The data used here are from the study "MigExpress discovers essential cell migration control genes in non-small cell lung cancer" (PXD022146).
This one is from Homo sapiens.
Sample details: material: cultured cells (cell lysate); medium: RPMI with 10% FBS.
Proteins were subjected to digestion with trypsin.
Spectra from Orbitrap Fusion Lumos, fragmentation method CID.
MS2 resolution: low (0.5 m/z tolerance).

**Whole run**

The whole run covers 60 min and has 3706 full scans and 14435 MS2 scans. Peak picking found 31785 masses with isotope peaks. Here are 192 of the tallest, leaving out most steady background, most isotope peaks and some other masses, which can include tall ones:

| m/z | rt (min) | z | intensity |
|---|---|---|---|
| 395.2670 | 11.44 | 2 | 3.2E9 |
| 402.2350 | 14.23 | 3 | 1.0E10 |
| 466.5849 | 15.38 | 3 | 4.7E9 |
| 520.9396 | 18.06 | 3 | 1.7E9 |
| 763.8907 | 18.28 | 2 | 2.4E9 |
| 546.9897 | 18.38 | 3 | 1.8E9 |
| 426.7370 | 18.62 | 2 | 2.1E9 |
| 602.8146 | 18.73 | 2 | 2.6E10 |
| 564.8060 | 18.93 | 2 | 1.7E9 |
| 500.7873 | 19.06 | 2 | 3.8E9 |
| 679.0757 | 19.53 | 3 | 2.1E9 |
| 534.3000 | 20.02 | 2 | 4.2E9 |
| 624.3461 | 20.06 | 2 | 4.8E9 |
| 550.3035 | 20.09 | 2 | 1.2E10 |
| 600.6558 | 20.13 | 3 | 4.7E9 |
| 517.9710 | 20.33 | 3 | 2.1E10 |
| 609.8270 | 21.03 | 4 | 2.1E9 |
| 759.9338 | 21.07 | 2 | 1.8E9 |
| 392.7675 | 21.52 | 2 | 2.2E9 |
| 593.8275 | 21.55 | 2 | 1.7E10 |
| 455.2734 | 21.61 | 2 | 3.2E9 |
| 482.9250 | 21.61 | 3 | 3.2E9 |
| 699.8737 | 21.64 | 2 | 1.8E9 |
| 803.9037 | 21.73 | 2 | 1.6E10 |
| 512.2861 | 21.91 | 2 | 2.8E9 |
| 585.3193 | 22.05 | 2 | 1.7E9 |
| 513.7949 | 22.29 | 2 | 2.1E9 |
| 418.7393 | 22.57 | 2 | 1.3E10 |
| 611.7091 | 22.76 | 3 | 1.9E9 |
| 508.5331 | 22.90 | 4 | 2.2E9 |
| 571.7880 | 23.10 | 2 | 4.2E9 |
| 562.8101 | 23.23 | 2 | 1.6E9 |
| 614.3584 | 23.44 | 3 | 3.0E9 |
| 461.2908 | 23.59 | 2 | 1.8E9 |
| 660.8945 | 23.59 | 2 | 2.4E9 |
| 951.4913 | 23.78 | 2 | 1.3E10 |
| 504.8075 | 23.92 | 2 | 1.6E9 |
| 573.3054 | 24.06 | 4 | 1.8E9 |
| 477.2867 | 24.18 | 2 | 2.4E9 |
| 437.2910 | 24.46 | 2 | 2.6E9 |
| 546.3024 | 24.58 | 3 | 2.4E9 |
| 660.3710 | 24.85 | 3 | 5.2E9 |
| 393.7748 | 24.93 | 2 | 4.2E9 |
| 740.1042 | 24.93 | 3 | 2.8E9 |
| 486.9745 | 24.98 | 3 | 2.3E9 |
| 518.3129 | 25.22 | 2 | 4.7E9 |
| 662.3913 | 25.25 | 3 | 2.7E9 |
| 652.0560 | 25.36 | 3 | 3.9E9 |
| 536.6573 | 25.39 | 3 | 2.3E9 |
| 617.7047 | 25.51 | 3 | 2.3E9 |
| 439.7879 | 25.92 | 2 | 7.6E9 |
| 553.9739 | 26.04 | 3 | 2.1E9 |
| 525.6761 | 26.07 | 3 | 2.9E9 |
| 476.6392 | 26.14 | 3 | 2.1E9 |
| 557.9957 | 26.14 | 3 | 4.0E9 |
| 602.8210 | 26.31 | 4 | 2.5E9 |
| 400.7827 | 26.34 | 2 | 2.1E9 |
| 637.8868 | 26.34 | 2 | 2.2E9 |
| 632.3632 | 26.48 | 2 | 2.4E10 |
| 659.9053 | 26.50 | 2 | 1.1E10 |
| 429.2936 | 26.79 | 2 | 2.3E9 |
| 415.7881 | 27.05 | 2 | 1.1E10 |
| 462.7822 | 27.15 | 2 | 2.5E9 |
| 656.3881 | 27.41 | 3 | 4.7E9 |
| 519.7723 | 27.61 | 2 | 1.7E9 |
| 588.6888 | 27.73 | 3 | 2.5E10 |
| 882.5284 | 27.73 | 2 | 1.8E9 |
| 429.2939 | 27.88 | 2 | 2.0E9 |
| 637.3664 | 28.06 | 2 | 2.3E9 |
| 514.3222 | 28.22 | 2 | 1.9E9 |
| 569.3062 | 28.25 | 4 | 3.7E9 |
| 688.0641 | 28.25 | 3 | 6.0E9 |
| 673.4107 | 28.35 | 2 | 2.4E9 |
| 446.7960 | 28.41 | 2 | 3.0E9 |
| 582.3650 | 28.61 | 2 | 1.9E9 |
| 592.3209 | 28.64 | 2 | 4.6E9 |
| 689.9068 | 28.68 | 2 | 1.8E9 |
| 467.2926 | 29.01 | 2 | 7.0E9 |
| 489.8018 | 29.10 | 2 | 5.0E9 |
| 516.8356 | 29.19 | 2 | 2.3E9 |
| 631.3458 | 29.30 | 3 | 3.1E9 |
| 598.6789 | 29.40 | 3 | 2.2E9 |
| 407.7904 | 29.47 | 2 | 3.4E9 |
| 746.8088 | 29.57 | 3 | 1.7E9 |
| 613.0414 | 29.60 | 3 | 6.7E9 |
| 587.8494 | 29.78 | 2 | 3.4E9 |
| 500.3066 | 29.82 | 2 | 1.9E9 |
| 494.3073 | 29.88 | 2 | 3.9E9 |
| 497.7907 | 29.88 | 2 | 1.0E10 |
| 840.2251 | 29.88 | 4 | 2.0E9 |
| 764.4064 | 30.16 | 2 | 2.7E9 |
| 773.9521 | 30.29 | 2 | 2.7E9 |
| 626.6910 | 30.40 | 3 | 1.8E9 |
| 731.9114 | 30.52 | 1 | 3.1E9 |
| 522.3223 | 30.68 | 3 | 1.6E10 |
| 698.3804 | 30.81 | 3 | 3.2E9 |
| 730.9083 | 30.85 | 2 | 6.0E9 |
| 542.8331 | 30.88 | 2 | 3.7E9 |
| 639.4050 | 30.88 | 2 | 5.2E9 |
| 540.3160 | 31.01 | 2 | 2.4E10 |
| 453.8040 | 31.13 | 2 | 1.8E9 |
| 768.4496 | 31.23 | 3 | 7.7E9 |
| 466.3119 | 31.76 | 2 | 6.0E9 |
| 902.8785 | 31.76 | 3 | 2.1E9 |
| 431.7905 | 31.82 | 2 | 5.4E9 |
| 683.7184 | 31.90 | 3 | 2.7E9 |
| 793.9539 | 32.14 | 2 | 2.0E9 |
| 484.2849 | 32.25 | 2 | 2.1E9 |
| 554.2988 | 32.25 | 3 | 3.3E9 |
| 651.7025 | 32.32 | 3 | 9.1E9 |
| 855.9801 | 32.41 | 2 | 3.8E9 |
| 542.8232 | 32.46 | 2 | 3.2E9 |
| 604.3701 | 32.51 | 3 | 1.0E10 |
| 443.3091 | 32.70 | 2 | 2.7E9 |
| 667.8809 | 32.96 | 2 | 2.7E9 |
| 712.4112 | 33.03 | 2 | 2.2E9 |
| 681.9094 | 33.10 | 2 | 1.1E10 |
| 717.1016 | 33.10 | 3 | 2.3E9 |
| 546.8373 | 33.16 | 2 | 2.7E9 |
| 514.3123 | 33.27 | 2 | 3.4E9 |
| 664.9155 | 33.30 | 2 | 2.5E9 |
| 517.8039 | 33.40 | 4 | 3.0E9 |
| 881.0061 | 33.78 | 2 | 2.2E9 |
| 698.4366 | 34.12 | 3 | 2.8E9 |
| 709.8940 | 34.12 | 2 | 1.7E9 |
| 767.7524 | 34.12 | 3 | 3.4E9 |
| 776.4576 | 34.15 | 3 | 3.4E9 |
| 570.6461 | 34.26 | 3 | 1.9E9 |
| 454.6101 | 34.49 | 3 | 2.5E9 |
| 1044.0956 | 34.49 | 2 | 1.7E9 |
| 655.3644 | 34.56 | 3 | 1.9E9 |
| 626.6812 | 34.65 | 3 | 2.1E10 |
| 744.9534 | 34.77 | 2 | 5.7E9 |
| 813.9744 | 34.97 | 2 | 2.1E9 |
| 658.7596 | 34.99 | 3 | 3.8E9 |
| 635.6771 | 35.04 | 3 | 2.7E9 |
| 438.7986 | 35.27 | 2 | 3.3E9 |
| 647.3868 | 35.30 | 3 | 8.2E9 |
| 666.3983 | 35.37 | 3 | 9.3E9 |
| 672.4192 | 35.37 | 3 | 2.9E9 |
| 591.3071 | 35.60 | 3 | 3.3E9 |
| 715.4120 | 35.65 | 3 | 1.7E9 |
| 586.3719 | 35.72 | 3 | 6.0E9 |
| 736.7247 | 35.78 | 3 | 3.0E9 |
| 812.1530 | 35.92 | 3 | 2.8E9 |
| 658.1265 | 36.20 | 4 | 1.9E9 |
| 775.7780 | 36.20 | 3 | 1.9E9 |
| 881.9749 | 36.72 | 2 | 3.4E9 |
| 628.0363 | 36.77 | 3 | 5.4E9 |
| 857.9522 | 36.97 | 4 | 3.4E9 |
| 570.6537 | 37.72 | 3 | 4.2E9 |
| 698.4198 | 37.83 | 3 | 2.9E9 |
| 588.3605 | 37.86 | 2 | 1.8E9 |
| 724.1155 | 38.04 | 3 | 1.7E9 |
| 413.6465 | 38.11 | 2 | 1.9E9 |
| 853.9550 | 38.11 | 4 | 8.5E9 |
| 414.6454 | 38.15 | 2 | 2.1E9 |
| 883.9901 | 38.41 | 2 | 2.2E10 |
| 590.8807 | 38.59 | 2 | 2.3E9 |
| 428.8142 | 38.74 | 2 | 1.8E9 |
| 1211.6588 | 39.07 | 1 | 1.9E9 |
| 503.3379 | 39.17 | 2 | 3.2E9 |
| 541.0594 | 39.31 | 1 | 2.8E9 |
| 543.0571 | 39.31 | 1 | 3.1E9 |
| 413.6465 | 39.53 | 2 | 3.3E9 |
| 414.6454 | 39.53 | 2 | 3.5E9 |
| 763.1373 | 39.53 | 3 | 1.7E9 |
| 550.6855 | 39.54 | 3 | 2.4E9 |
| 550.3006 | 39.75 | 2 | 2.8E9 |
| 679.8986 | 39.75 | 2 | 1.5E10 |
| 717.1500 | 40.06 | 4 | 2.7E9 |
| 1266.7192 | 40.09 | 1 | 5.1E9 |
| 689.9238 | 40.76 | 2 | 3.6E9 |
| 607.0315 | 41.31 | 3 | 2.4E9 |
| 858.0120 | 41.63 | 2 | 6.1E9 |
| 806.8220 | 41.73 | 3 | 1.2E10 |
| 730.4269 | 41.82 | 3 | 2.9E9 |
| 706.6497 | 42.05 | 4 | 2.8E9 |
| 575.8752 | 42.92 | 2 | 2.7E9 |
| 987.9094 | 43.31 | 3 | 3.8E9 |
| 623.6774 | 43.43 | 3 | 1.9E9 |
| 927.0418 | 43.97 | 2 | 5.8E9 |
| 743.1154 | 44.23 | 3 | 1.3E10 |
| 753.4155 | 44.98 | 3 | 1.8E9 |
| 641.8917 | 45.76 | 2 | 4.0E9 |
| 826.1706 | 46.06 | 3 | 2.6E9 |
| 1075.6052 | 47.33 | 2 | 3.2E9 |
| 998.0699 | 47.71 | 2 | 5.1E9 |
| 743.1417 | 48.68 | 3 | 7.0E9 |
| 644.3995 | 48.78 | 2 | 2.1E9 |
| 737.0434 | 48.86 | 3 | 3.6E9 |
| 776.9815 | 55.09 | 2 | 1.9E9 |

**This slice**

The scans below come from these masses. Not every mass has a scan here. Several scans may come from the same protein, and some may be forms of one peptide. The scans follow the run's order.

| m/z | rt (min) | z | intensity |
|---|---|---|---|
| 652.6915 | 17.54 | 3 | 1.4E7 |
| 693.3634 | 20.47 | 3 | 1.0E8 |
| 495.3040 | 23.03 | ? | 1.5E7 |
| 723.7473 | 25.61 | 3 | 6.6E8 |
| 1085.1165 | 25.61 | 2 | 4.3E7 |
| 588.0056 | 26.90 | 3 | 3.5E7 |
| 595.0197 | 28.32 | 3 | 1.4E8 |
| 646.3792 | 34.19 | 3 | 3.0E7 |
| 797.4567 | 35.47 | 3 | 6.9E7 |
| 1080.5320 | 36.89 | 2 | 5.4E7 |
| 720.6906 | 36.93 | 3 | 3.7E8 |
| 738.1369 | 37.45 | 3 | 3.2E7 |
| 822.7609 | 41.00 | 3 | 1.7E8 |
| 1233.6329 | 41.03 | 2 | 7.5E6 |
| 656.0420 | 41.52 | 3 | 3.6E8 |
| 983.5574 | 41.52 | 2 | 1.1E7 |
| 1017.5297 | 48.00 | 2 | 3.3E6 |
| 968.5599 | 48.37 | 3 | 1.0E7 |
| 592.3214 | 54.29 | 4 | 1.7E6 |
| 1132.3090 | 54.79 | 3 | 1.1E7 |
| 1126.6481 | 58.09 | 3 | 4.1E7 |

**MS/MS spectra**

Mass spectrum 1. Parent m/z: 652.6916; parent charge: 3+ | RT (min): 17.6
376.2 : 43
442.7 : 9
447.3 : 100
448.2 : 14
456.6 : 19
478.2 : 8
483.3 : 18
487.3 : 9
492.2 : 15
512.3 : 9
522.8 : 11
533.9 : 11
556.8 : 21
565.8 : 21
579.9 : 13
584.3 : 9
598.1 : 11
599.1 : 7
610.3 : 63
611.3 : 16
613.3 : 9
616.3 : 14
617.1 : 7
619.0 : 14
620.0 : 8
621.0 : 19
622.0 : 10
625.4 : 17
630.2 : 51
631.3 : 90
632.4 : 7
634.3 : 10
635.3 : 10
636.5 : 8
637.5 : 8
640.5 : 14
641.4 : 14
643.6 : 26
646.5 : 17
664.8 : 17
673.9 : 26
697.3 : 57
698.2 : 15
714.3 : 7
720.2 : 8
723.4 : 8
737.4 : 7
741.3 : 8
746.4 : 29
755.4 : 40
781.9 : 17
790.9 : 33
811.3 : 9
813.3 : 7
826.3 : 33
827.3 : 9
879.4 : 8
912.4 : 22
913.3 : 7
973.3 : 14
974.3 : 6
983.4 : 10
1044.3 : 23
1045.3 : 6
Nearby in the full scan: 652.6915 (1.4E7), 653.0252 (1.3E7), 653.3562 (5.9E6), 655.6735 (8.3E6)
Candidate peptides:
1. TPGK[TMT6plex]EAVAM[Oxidation]ESYAK[TMT6plex] | 0.99
Assigned peaks: 376.2 y1, 447.3 y2, 610.3 y3, 697.3 y4, 826.3 y5, 973.3 y6, 487.3 y6^2+, 1044.3 y7, 522.8 y7^2+, 879.4 y12^2+, 613.3 b4, 813.3 b6, 912.4 b7, 456.6 b7^2+, 983.4 b8, 492.2 b8^2+, 565.8 b9^2+, 630.2 b10^2+, 673.9 b11^2+, 755.4 b12^2+, 790.9 b13^2+, 664.8 b11-H2O^2+, 746.4 b12-H2O^2+, 781.9 b13-H2O^2+, 714.3 a5, 448.2 y2 M+1, 611.3 y3 M+1, 698.2 y4 M+1, 827.3 y5 M+1, 913.3 b7 M+1, 974.3 y6 M+1, 1045.3 y7 M+1

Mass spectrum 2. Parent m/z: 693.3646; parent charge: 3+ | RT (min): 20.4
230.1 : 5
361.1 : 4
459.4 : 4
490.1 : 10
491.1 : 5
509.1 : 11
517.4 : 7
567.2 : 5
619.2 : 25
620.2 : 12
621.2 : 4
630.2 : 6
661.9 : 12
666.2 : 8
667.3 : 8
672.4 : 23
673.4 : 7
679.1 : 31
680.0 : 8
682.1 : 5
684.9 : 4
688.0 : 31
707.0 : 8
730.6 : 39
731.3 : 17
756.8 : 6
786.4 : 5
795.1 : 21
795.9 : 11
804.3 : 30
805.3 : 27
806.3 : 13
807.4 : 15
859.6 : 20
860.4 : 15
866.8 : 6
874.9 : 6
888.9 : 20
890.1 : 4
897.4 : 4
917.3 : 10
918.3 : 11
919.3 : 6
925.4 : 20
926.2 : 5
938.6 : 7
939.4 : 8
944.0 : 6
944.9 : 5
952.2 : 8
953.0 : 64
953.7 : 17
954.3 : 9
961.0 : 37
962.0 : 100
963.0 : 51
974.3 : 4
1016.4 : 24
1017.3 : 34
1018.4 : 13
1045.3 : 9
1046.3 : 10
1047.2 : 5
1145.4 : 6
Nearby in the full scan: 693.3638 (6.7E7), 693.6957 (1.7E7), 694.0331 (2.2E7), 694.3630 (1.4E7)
Candidate peptides:
1. [TMT6plex]-MEEANIQPNRVTYQR | 0.99
Assigned peaks: 567.2 y4, 666.2 y5, 517.4 y8^2+, 730.6 y12^2+, 795.1 y13^2+, 859.6 y14^2+, 361.1 b1, 490.1 b2, 619.2 b3, 804.3 b5, 917.3 b6, 707.0 b10^2+, 807.4 b12^2+, 888.9 b13^2+, 672.4 b4-H2O, 620.2 b3 M+1, 673.4 b4-H2O M+1

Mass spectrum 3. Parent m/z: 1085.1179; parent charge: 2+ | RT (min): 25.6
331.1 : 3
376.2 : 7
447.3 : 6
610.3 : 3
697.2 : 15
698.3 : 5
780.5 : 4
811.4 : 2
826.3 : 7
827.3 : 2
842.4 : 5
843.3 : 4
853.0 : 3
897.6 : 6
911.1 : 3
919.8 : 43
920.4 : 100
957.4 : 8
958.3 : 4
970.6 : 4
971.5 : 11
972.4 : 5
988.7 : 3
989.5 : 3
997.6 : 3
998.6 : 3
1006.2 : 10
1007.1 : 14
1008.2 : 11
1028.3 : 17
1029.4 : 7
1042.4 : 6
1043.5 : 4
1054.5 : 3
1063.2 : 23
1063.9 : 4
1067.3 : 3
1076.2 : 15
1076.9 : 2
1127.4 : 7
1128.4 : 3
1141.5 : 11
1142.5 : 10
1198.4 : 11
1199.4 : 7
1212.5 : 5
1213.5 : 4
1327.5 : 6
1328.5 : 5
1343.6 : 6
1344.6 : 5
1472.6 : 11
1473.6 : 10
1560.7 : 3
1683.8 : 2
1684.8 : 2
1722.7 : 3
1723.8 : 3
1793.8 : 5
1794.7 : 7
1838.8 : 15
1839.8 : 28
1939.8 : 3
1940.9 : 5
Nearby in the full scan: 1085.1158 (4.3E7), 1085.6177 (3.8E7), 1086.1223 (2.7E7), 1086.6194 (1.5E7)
Compared with scan 1, the neutral mass is about 213.17 Da heavier. The peaks in common include that scan's y1, y2, y3, y4 and y5.
Candidate peptides:
1. [TMT6plex]-TPGK[TMT6plex]EAVAMESYAK[TMT6plex] | 0.99
Assigned peaks: 376.2 y1, 447.3 y2, 610.3 y3, 697.2 y4, 826.3 y5, 957.4 y6, 1028.3 y7, 1127.4 y8, 1198.4 y9, 1327.5 y10, 1838.8 y13, 920.4 y13^2+, 331.1 b1, 842.4 b4, 971.5 b5, 1042.4 b6, 1141.5 b7, 1212.5 b8, 1343.6 b9, 1472.6 b10, 1722.7 b12, 1793.8 b13, 1723.8 y12-H2O, 1076.2 precursor-H2O^2+, 698.3 y4 M+1, 827.3 y5 M+1, 958.3 y6 M+1, 972.4 b5 M+1, 1029.4 y7 M+1, 1043.5 b6 M+1, 1128.4 y8 M+1, 1142.5 b7 M+1, 1199.4 y9 M+1, 1213.5 b8 M+1, 1328.5 y10 M+1, 1344.6 b9 M+1, 1473.6 b10 M+1, 1794.7 b13 M+1

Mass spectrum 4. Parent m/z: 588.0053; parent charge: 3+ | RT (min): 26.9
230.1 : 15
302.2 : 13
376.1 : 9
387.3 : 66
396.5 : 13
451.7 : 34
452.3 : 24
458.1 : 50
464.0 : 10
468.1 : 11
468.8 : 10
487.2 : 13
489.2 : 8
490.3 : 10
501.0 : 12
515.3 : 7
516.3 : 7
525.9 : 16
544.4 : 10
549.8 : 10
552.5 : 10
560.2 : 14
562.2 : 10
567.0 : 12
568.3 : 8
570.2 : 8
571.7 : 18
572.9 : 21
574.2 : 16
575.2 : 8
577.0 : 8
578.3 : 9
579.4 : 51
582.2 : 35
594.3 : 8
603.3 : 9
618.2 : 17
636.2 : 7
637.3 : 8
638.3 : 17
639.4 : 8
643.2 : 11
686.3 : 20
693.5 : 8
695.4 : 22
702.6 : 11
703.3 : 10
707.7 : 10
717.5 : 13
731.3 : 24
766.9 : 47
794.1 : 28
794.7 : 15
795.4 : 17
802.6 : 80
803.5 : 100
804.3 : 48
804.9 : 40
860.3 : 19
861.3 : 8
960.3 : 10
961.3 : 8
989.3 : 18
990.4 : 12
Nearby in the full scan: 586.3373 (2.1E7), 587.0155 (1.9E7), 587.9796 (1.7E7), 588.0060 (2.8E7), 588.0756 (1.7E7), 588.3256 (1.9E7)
Candidate peptides:
1. [TMT6plex]-QEMIEELQK[TMT6plex]R | 0.99
Assigned peaks: 387.3 y4^2+, 451.7 y5^2+, 572.9 y7^2+, 638.3 y8^2+, 487.2 b2, 618.2 b3, 731.3 b4, 860.3 b5, 989.3 b6, 794.7 b9^2+, 515.3 y2-NH3, 703.3 y9^2+ or a4, 582.2 precursor-H2O^3+, 861.3 b5 M+1, 990.4 b6 M+1

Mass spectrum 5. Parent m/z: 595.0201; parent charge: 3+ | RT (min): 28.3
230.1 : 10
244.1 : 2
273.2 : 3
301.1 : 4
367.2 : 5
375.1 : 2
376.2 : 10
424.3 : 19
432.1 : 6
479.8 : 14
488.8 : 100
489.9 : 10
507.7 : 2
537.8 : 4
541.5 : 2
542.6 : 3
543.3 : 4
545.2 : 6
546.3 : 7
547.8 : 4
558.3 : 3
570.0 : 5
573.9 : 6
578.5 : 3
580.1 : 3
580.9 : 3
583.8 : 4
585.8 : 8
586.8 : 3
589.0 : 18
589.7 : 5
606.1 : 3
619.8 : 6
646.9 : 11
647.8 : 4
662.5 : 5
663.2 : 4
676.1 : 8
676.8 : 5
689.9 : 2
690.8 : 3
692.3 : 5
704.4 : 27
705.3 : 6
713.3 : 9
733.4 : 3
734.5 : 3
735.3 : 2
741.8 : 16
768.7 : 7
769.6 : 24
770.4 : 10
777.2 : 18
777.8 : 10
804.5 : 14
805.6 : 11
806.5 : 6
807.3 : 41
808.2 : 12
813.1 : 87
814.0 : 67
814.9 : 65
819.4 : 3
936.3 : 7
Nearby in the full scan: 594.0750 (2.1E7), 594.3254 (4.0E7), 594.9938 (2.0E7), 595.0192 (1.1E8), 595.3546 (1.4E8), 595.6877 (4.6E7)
Candidate peptides:
1. [TMT6plex]-AMLFDENK[TMT6plex]K[TMT6plex] | 0.99
Assigned peaks: 376.2 y1, 424.3 y3^2+, 488.8 y4^2+, 546.3 y5^2+, 741.8 y8^2+, 301.1 b1, 545.2 b3, 692.3 b4, 807.3 b5, 704.4 b8^2+, 589.0 precursor-H2O^3+, 808.2 b5 M+1

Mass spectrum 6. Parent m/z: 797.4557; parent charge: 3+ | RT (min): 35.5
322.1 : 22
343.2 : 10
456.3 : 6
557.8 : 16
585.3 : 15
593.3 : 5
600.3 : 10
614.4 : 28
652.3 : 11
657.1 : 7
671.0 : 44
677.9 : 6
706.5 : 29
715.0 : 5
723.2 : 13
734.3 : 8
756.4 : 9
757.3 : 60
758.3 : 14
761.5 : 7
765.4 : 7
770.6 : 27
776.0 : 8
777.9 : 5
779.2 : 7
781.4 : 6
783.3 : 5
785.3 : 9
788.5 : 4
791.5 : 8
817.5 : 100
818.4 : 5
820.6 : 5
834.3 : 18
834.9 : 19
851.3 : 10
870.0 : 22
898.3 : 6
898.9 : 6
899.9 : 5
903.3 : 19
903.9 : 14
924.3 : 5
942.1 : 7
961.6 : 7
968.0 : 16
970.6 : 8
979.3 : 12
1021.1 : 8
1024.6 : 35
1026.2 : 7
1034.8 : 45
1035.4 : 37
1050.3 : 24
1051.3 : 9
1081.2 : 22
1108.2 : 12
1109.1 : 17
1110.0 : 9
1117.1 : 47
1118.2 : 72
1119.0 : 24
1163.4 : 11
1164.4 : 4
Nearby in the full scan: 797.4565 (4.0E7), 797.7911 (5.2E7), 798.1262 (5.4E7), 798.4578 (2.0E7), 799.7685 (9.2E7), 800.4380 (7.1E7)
Candidate peptides:
1. [TMT6plex]-LLEGDK[TMT6plex]LLAQQAGSGEFR | 0.99
Assigned peaks: 322.1 y2, 652.3 y6, 723.2 y7, 851.3 y8, 979.3 y9, 1050.3 y10, 1163.4 y11, 817.5 y13^2+, 903.3 y15^2+, 968.0 y16^2+, 1024.6 y17^2+, 343.2 b1, 456.3 b2, 585.3 b3, 757.3 b5, 557.8 b6^2+, 671.0 b8^2+, 706.5 b9^2+, 770.6 b10^2+, 834.9 b11^2+, 870.0 b12^2+, 942.1 b14^2+, 970.6 b15^2+, 1034.8 b16^2+, 1109.1 b17^2+, 761.5 b10-H2O^2+, 1026.2 b16-H2O^2+, 614.4 b7^2+ or a4, 791.5 precursor-H2O^3+, 758.3 b5 M+1, 1051.3 y10 M+1, 1164.4 y11 M+1

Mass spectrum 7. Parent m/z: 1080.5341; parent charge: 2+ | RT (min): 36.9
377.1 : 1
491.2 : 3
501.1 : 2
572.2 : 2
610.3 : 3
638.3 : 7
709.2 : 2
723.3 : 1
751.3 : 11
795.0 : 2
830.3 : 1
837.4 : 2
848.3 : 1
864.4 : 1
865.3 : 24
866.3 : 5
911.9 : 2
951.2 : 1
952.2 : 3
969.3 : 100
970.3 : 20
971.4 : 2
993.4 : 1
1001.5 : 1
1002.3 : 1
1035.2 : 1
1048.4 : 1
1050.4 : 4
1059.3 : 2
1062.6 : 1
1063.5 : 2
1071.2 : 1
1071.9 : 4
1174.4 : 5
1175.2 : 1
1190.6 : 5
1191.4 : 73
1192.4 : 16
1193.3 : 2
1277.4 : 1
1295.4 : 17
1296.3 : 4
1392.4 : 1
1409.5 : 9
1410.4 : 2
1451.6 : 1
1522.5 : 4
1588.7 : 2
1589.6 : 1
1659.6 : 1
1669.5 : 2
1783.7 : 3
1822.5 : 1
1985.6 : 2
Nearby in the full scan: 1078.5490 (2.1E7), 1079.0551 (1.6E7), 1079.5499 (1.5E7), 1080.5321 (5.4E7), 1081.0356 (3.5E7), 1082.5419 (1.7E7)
Candidate peptides:
1. [TMT6plex]-FNFLNPNDPYHAYYR | 0.99
Assigned peaks: 501.1 y3, 572.2 y4, 709.2 y5, 969.3 y7, 1295.4 y10, 1409.5 y11, 1522.5 y12, 1783.7 y14, 377.1 b1, 491.2 b2, 638.3 b3, 751.3 b4, 865.3 b5, 1191.4 b8, 1451.6 b10, 1588.7 b11, 795.0 b11^2+, 911.9 b13^2+, 952.2 y7-NH3, 848.3 b5-NH3, 1174.4 b8-NH3, 610.3 a3, 837.4 a5, 866.3 b5 M+1, 970.3 y7 M+1, 1175.2 b8-NH3 M+1, 1192.4 b8 M+1, 1296.3 y10 M+1, 1410.4 y11 M+1, 1589.6 b11 M+1

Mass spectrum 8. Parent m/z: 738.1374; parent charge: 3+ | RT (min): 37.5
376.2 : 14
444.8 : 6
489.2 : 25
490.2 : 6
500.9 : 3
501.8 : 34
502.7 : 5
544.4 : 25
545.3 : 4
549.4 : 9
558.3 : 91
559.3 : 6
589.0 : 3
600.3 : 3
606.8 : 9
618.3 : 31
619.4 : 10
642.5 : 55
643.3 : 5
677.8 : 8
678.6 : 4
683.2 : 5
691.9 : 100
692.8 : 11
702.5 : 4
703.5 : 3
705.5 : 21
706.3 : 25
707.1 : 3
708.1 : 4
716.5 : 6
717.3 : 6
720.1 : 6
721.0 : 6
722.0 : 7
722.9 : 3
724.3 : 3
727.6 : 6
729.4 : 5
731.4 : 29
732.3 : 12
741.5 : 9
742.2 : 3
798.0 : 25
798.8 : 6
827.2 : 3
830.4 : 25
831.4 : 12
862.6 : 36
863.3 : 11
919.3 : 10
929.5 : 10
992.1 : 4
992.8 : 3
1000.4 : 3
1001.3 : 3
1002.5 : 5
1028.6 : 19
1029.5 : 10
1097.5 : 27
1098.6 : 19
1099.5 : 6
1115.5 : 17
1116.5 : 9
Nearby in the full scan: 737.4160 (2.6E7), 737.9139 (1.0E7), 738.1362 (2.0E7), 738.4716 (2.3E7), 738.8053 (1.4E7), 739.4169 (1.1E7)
Candidate peptides:
1. [TMT6plex]-TK[TMT6plex]AENIPAVVIEIK[TMT6plex] | 0.99
Assigned peaks: 376.2 y1, 489.2 y2, 618.3 y3, 731.4 y4, 830.4 y5, 929.5 y6, 500.9 y7^2+, 549.4 y8^2+, 727.6 y11^2+, 444.8 b4^2+, 1002.5 b5, 501.8 b5^2+, 1115.5 b6, 558.3 b6^2+, 606.8 b7^2+, 642.5 b8^2+, 691.9 b9^2+, 741.5 b10^2+, 798.0 b11^2+, 862.6 b12^2+, 919.3 b13^2+, 600.3 y3-H2O, 1097.5 y8 or b6-H2O, 490.2 y2 M+1, 619.4 y3 M+1, 732.3 y4 M+1, 831.4 y5 M+1, 1116.5 b6 M+1

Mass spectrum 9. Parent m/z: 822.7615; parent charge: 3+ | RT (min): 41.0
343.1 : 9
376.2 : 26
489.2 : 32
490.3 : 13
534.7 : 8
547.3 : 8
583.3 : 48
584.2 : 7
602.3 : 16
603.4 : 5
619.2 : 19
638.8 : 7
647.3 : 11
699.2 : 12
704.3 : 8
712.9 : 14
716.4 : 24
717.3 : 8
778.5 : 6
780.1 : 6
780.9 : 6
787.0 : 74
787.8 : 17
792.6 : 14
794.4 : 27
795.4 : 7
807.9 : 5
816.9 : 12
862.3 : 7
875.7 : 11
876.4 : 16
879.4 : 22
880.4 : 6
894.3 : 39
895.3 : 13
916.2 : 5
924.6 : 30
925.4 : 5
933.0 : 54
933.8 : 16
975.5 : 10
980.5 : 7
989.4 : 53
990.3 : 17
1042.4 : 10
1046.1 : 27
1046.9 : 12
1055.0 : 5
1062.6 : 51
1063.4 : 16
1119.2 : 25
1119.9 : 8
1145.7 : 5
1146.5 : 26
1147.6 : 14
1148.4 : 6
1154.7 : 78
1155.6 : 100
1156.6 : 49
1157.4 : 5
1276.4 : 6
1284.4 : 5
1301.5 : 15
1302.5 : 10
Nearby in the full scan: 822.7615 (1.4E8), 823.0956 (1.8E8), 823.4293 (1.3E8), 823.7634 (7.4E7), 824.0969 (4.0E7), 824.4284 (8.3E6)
Candidate peptides:
1. [TMT6plex]-LFEC[Carbamidomethyl]DRDQMYYNLLK[TMT6plex] | 0.99
Assigned peaks: 376.2 y1, 489.2 y2, 602.3 y3, 716.4 y4, 879.4 y5, 1042.4 y6, 1301.5 y8, 787.0 y10^2+, 924.6 y12^2+, 1062.6 y14^2+, 343.1 b1, 619.2 b3, 894.3 b5, 583.3 b7^2+, 647.3 b8^2+, 712.9 b9^2+, 794.4 b10^2+, 875.7 b11^2+, 933.0 b12^2+, 1046.1 b14^2+, 1276.4 b8-NH3, 989.4 b13^2+ or y13^2+, 816.9 precursor-H2O^3+, 603.4 y3 M+1, 717.3 y4 M+1, 880.4 y5 M+1, 895.3 b5 M+1, 1302.5 y8 M+1

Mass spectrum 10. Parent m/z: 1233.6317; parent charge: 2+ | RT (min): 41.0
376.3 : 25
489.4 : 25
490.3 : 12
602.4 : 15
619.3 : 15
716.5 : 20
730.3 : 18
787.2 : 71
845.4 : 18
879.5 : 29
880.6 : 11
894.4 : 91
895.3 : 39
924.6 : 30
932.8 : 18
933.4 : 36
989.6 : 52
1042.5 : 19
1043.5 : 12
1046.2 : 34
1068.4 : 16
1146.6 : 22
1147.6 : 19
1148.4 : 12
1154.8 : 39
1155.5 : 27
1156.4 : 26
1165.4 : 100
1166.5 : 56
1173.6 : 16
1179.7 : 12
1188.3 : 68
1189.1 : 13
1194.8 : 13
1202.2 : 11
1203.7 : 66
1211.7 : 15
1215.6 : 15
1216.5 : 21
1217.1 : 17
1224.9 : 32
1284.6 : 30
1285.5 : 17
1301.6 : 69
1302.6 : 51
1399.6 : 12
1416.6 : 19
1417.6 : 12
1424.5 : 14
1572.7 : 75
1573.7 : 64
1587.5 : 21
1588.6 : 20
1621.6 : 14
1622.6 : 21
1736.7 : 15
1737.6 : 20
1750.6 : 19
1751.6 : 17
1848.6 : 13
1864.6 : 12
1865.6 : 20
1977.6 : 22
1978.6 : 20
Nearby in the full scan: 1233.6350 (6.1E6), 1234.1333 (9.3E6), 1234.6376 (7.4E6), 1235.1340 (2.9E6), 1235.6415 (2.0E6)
Same neutral mass as scan 9, in a different charge state and at about the same time. The peaks in common include scan 9's y2, y3, y4, y5, y6, y8, y10^2+ and y12^2+.
Candidate peptides:
1. [TMT6plex]-LFEC[Carbamidomethyl]DRDQMYYNLLK[TMT6plex] | 0.99
Assigned peaks: 376.3 y1, 489.4 y2, 602.4 y3, 716.5 y4, 879.5 y5, 1042.5 y6, 1173.6 y7, 1301.6 y8, 1416.6 y9, 1572.7 y10, 787.2 y10^2+, 924.6 y12^2+, 619.3 b3, 894.4 b5, 1165.4 b7, 1424.5 b9, 1587.5 b10, 1750.6 b11, 1864.6 b12, 932.8 b12^2+, 1977.6 b13, 1046.2 b14^2+, 1284.6 y8-NH3, 1399.6 y9-NH3, 1224.9 precursor-H2O^2+, 880.6 y5 M+1, 895.3 b5 M+1, 1043.5 y6 M+1, 1166.5 b7 M+1, 1285.5 y8-NH3 M+1, 1302.6 y8 M+1, 1417.6 y9 M+1, 1573.7 y10 M+1, 1588.6 b10 M+1, 1751.6 b11 M+1, 1978.6 b13 M+1

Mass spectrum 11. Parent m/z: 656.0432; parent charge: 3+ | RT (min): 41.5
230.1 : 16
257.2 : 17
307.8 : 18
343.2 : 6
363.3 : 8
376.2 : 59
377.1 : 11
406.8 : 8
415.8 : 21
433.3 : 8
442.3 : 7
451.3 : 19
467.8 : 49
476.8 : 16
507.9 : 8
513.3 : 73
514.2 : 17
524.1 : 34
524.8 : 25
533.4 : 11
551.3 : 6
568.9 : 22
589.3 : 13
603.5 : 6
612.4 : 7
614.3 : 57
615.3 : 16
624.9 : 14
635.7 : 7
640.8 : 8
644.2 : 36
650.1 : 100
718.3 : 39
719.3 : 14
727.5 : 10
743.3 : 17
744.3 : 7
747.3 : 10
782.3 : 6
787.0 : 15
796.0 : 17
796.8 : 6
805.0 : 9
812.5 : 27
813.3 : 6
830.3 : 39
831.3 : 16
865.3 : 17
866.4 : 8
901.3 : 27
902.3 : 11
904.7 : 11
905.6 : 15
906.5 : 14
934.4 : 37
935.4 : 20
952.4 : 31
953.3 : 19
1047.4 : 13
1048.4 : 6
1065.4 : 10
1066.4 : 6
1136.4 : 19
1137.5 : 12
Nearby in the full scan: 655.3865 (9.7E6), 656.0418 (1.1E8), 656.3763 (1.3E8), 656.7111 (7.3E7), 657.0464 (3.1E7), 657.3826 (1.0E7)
Candidate peptides:
1. [TMT6plex]-IFVEFSIASETHK[TMT6plex] | 0.99
Assigned peaks: 376.2 y1, 513.3 y2, 257.2 y2^2+, 614.3 y3, 307.8 y3^2+, 743.3 y4, 830.3 y5, 415.8 y5^2+, 901.3 y6, 451.3 y6^2+, 507.9 y7^2+, 551.3 y8^2+, 624.9 y9^2+, 812.5 y12^2+, 343.2 b1, 589.3 b3, 718.3 b4, 865.3 b5, 952.4 b6, 476.8 b6^2+, 1065.4 b7, 533.4 b7^2+, 1136.4 b8, 568.9 b8^2+, 612.4 b9^2+, 727.5 b11^2+, 796.0 b12^2+, 442.3 y6-H2O^2+, 934.4 b6-H2O, 467.8 b6-H2O^2+, 524.1 b7-H2O^2+, 787.0 b12-H2O^2+, 650.1 precursor-H2O^3+, 377.1 y1 M+1, 514.2 y2 M+1, 615.3 y3 M+1, 719.3 b4 M+1, 744.3 y4 M+1, 831.3 y5 M+1, 866.4 b5 M+1, 902.3 y6 M+1, 935.4 b6-H2O M+1, 953.3 b6 M+1, 1066.4 b7 M+1, 1137.5 b8 M+1

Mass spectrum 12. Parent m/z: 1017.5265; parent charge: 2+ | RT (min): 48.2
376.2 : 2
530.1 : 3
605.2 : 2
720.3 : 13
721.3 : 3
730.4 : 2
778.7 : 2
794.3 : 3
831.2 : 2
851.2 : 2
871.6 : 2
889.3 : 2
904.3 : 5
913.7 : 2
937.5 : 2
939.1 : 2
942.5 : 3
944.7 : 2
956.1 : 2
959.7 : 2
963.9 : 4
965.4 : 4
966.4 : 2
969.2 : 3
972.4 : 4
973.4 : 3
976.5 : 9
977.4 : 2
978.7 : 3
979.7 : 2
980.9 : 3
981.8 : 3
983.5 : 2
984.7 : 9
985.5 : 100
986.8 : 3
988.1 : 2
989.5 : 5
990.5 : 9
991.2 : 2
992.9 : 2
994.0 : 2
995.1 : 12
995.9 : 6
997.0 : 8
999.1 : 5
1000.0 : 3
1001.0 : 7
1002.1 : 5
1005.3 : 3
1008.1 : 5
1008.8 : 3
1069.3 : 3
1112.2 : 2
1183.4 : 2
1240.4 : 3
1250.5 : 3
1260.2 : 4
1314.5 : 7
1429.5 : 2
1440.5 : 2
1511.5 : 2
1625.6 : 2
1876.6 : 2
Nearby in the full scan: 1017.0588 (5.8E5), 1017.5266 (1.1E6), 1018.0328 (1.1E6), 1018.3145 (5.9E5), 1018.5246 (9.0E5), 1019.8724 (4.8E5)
Candidate peptides:
1. [TMT6plex]-DFLDMNFQSLAM[Oxidation]K[TMT6plex] | 0.90
Assigned peaks: 376.2 y1, 794.3 y5, 1183.4 y8, 1314.5 y9, 605.2 b3, 720.3 b4, 965.4 b6, 1240.4 b8, 1511.5 b11, 904.3 y6-H2O, 937.5 a6, 721.3 b4 M+1, 966.4 b6 M+1

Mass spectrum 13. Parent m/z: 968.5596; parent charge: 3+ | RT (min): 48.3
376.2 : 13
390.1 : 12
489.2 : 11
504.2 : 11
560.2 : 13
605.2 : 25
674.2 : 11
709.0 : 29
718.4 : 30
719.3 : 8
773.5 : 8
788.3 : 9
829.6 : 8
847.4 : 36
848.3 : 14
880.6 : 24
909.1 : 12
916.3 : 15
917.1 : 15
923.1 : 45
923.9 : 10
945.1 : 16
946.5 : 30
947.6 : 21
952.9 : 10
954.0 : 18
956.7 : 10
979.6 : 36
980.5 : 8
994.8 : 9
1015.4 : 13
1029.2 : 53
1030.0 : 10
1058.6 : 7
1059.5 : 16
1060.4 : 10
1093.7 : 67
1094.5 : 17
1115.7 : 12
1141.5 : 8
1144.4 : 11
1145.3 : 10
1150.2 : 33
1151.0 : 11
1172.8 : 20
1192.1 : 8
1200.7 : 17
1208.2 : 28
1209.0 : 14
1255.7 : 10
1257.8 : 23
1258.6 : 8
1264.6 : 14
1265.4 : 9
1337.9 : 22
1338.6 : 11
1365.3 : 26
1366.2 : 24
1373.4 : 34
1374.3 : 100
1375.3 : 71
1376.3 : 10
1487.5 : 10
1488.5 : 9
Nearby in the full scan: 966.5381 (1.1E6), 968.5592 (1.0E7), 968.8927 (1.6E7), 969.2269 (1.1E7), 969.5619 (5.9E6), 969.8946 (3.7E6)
Candidate peptides:
1. [TMT6plex]-C[Carbamidomethyl]VANNQVETLEK[TMT6plex]LVELTQK[TMT6plex] | 0.99
Assigned peaks: 376.2 y1, 504.2 y2, 605.2 y3, 718.4 y4, 847.4 y5, 946.5 y6, 1059.5 y7, 709.0 y8^2+, 773.5 y9^2+, 880.6 y11^2+, 945.1 y12^2+, 994.8 y13^2+, 1058.6 y14^2+, 1115.7 y15^2+, 1172.8 y16^2+, 1208.2 y17^2+, 1257.8 y18^2+, 390.1 b1, 489.2 b2, 560.2 b3, 674.2 b4, 788.3 b5, 916.3 b6, 1015.4 b7, 1144.4 b8, 1487.5 b11, 923.1 b12^2+, 979.6 b13^2+, 1029.2 b14^2+, 1093.7 b15^2+, 1150.2 b16^2+, 1200.7 b17^2+, 1264.6 b18^2+, 1255.7 b18-H2O^2+, 719.3 y4 M+1, 848.3 y5 M+1, 947.6 y6 M+1, 1060.4 y7 M+1, 1145.3 b8 M+1, 1488.5 b11 M+1

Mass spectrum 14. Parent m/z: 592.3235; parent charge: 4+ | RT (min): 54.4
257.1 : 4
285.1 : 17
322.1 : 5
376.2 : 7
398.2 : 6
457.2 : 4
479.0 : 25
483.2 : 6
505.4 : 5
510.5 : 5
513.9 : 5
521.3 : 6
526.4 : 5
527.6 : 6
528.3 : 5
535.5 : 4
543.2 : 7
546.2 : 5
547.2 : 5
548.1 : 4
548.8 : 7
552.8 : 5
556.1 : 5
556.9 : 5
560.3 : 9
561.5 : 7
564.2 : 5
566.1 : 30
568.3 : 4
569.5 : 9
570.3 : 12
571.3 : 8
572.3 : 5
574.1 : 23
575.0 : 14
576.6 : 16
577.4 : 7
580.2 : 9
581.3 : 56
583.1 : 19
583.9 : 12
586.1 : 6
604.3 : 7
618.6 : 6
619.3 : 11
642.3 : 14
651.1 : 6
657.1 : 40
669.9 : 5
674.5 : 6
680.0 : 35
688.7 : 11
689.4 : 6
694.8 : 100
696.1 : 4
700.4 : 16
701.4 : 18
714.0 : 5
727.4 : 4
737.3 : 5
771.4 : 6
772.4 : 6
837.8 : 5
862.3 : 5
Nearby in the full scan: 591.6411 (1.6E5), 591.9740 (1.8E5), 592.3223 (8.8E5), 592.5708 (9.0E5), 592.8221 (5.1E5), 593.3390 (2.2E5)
Candidate peptides: unassigned

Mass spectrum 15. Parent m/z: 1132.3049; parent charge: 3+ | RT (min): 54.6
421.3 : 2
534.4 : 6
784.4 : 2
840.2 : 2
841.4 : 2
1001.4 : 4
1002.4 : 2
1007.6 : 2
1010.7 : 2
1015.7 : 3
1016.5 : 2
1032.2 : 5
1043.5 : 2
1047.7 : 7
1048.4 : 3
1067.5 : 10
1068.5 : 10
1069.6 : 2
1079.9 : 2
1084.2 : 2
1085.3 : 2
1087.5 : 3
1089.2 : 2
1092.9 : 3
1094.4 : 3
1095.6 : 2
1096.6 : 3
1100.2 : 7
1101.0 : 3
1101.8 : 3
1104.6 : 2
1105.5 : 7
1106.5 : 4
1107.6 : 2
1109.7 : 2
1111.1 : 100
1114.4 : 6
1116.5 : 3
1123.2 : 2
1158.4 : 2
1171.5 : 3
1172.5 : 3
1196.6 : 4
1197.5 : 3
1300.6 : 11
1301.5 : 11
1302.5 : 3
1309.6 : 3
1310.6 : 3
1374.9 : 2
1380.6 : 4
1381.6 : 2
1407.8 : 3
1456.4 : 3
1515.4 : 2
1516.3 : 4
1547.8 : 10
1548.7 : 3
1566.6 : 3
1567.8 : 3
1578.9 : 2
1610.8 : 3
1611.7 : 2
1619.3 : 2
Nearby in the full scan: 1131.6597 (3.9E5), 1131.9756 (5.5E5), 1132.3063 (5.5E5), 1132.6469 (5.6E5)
Candidate peptides:
1. [TMT6plex]-APALGGSFAGLEPM[Oxidation]GLLWALEPEK[TMT6plex]PLVR with an M+1 precursor | 0.75
2. [TMT6plex]-APALGGSFAGLEPMGLLW[Oxidation]ALEPEK[TMT6plex]PLVR with an M+1 precursor | 0.10
3. something unlisted | 0.15
The fragments leave the site open.
Assigned peaks (first sequence): 421.3 y5^2+, 1067.5 y7, 1196.6 y8, 1309.6 y9, 1547.8 y27^2+, 1001.4 b9, 1171.5 b11, 1300.6 b12, 1002.4 b9 M+1, 1172.5 b11 M+1, 1197.5 y8 M+1, 1301.5 b12 M+1

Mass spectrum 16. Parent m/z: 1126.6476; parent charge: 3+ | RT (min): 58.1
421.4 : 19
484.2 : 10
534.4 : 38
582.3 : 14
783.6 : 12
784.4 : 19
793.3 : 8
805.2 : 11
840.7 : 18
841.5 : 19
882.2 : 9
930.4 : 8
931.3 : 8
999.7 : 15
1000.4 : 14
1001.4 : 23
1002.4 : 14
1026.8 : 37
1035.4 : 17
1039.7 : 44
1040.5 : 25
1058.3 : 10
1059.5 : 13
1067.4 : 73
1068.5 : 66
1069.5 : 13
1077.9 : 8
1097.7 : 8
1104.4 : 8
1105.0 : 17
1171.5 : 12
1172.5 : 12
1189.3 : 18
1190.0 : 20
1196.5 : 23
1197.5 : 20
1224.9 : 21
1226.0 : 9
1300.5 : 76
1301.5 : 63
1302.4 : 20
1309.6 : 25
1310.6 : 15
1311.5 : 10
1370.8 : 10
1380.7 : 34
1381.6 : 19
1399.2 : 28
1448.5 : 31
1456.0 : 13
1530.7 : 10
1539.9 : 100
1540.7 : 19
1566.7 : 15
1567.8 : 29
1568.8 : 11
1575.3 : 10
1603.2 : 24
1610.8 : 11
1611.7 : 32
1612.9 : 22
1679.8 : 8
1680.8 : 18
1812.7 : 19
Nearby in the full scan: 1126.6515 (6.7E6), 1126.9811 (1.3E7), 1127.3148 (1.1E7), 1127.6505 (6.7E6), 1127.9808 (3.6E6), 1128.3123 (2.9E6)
Candidate peptides:
1. [TMT6plex]-APALGGSFAGLEPMGLLWALEPEK[TMT6plex]PLVR | 0.99
Assigned peaks: 484.2 y4, 841.5 y5, 421.4 y5^2+, 1067.4 y7, 534.4 y7^2+, 1196.5 y8, 1309.6 y9, 1380.7 y10, 1566.7 y11, 1679.8 y12, 1039.7 y16^2+, 1104.4 y17^2+, 1189.3 y19^2+, 1224.9 y20^2+, 1399.2 y24^2+, 1026.8 y27^3+, 582.3 b4, 930.4 b8, 1001.4 b9, 1058.3 b10, 1171.5 b11, 1300.5 b12, 999.7 b18^2+, 1040.5 b10-H2O, 784.4 b15-H2O^2+ or y11^2+, 793.3 b15^2+ or y19^3+, 1002.4 b9 M+1, 1197.5 y8 M+1, 1301.5 b12 M+1, 1310.6 y9 M+1, 1381.6 y10 M+1

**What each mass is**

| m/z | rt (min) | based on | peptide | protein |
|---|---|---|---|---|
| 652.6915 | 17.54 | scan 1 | TPGK[TMT6plex]EAVAM[Oxidation]ESYAK[TMT6plex] | CCT2 |
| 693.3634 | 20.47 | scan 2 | [TMT6plex]-MEEANIQPNRVTYQR | LRPPRC |
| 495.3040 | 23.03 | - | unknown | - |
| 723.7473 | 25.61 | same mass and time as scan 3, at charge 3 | [TMT6plex]-TPGK[TMT6plex]EAVAMESYAK[TMT6plex] | CCT2 |
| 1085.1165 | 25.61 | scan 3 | [TMT6plex]-TPGK[TMT6plex]EAVAMESYAK[TMT6plex] | CCT2 |
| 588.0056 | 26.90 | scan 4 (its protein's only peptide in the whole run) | [TMT6plex]-QEMIEELQK[TMT6plex]R | ERCC3 (rests on one peptide) |
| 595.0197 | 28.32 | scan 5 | [TMT6plex]-AMLFDENK[TMT6plex]K[TMT6plex] | CDC42BPB |
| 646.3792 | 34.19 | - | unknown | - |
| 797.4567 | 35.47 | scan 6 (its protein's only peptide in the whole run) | [TMT6plex]-LLEGDK[TMT6plex]LLAQQAGSGEFR | CCDC85C (rests on one peptide) |
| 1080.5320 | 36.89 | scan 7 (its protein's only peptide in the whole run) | [TMT6plex]-FNFLNPNDPYHAYYR | SF3A1 (rests on one peptide) |
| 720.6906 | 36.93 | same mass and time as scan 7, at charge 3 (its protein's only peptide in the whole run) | [TMT6plex]-FNFLNPNDPYHAYYR | SF3A1 (rests on one peptide) |
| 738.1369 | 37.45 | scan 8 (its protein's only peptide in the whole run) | [TMT6plex]-TK[TMT6plex]AENIPAVVIEIK[TMT6plex] | SLC30A1 (rests on one peptide) |
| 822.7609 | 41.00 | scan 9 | [TMT6plex]-LFEC[Carbamidomethyl]DRDQMYYNLLK[TMT6plex] | LRPPRC |
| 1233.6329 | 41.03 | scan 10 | [TMT6plex]-LFEC[Carbamidomethyl]DRDQMYYNLLK[TMT6plex] | LRPPRC |
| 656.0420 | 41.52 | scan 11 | [TMT6plex]-IFVEFSIASETHK[TMT6plex] | PUF60 |
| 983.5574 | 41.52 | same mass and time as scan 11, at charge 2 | [TMT6plex]-IFVEFSIASETHK[TMT6plex] | PUF60 |
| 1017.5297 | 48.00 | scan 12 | [TMT6plex]-DFLDMNFQSLAM[Oxidation]K[TMT6plex] | PPP1R13L |
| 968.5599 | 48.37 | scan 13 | [TMT6plex]-C[Carbamidomethyl]VANNQVETLEK[TMT6plex]LVELTQK[TMT6plex] | LRPPRC |
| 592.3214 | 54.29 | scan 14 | unknown | - |
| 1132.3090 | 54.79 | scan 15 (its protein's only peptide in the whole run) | [TMT6plex]-APALGGSFAGLEPM[Oxidation]GLLWALEPEK[TMT6plex]PLVR with an M+1 precursor (site uncertain) | ACOT1 (or a close relative) (rests on one peptide) |
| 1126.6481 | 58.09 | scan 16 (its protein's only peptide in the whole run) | [TMT6plex]-APALGGSFAGLEPMGLLWALEPEK[TMT6plex]PLVR | ACOT1 (or a close relative) (rests on one peptide) |

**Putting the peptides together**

- Scans 2, 9, 10 and 13: 3 peptides of Leucine-rich PPR motif-containing protein, mitochondrial (LRPPRC, P42704). These scans cover residues 188-202 and 930-963 of its 1394 residues.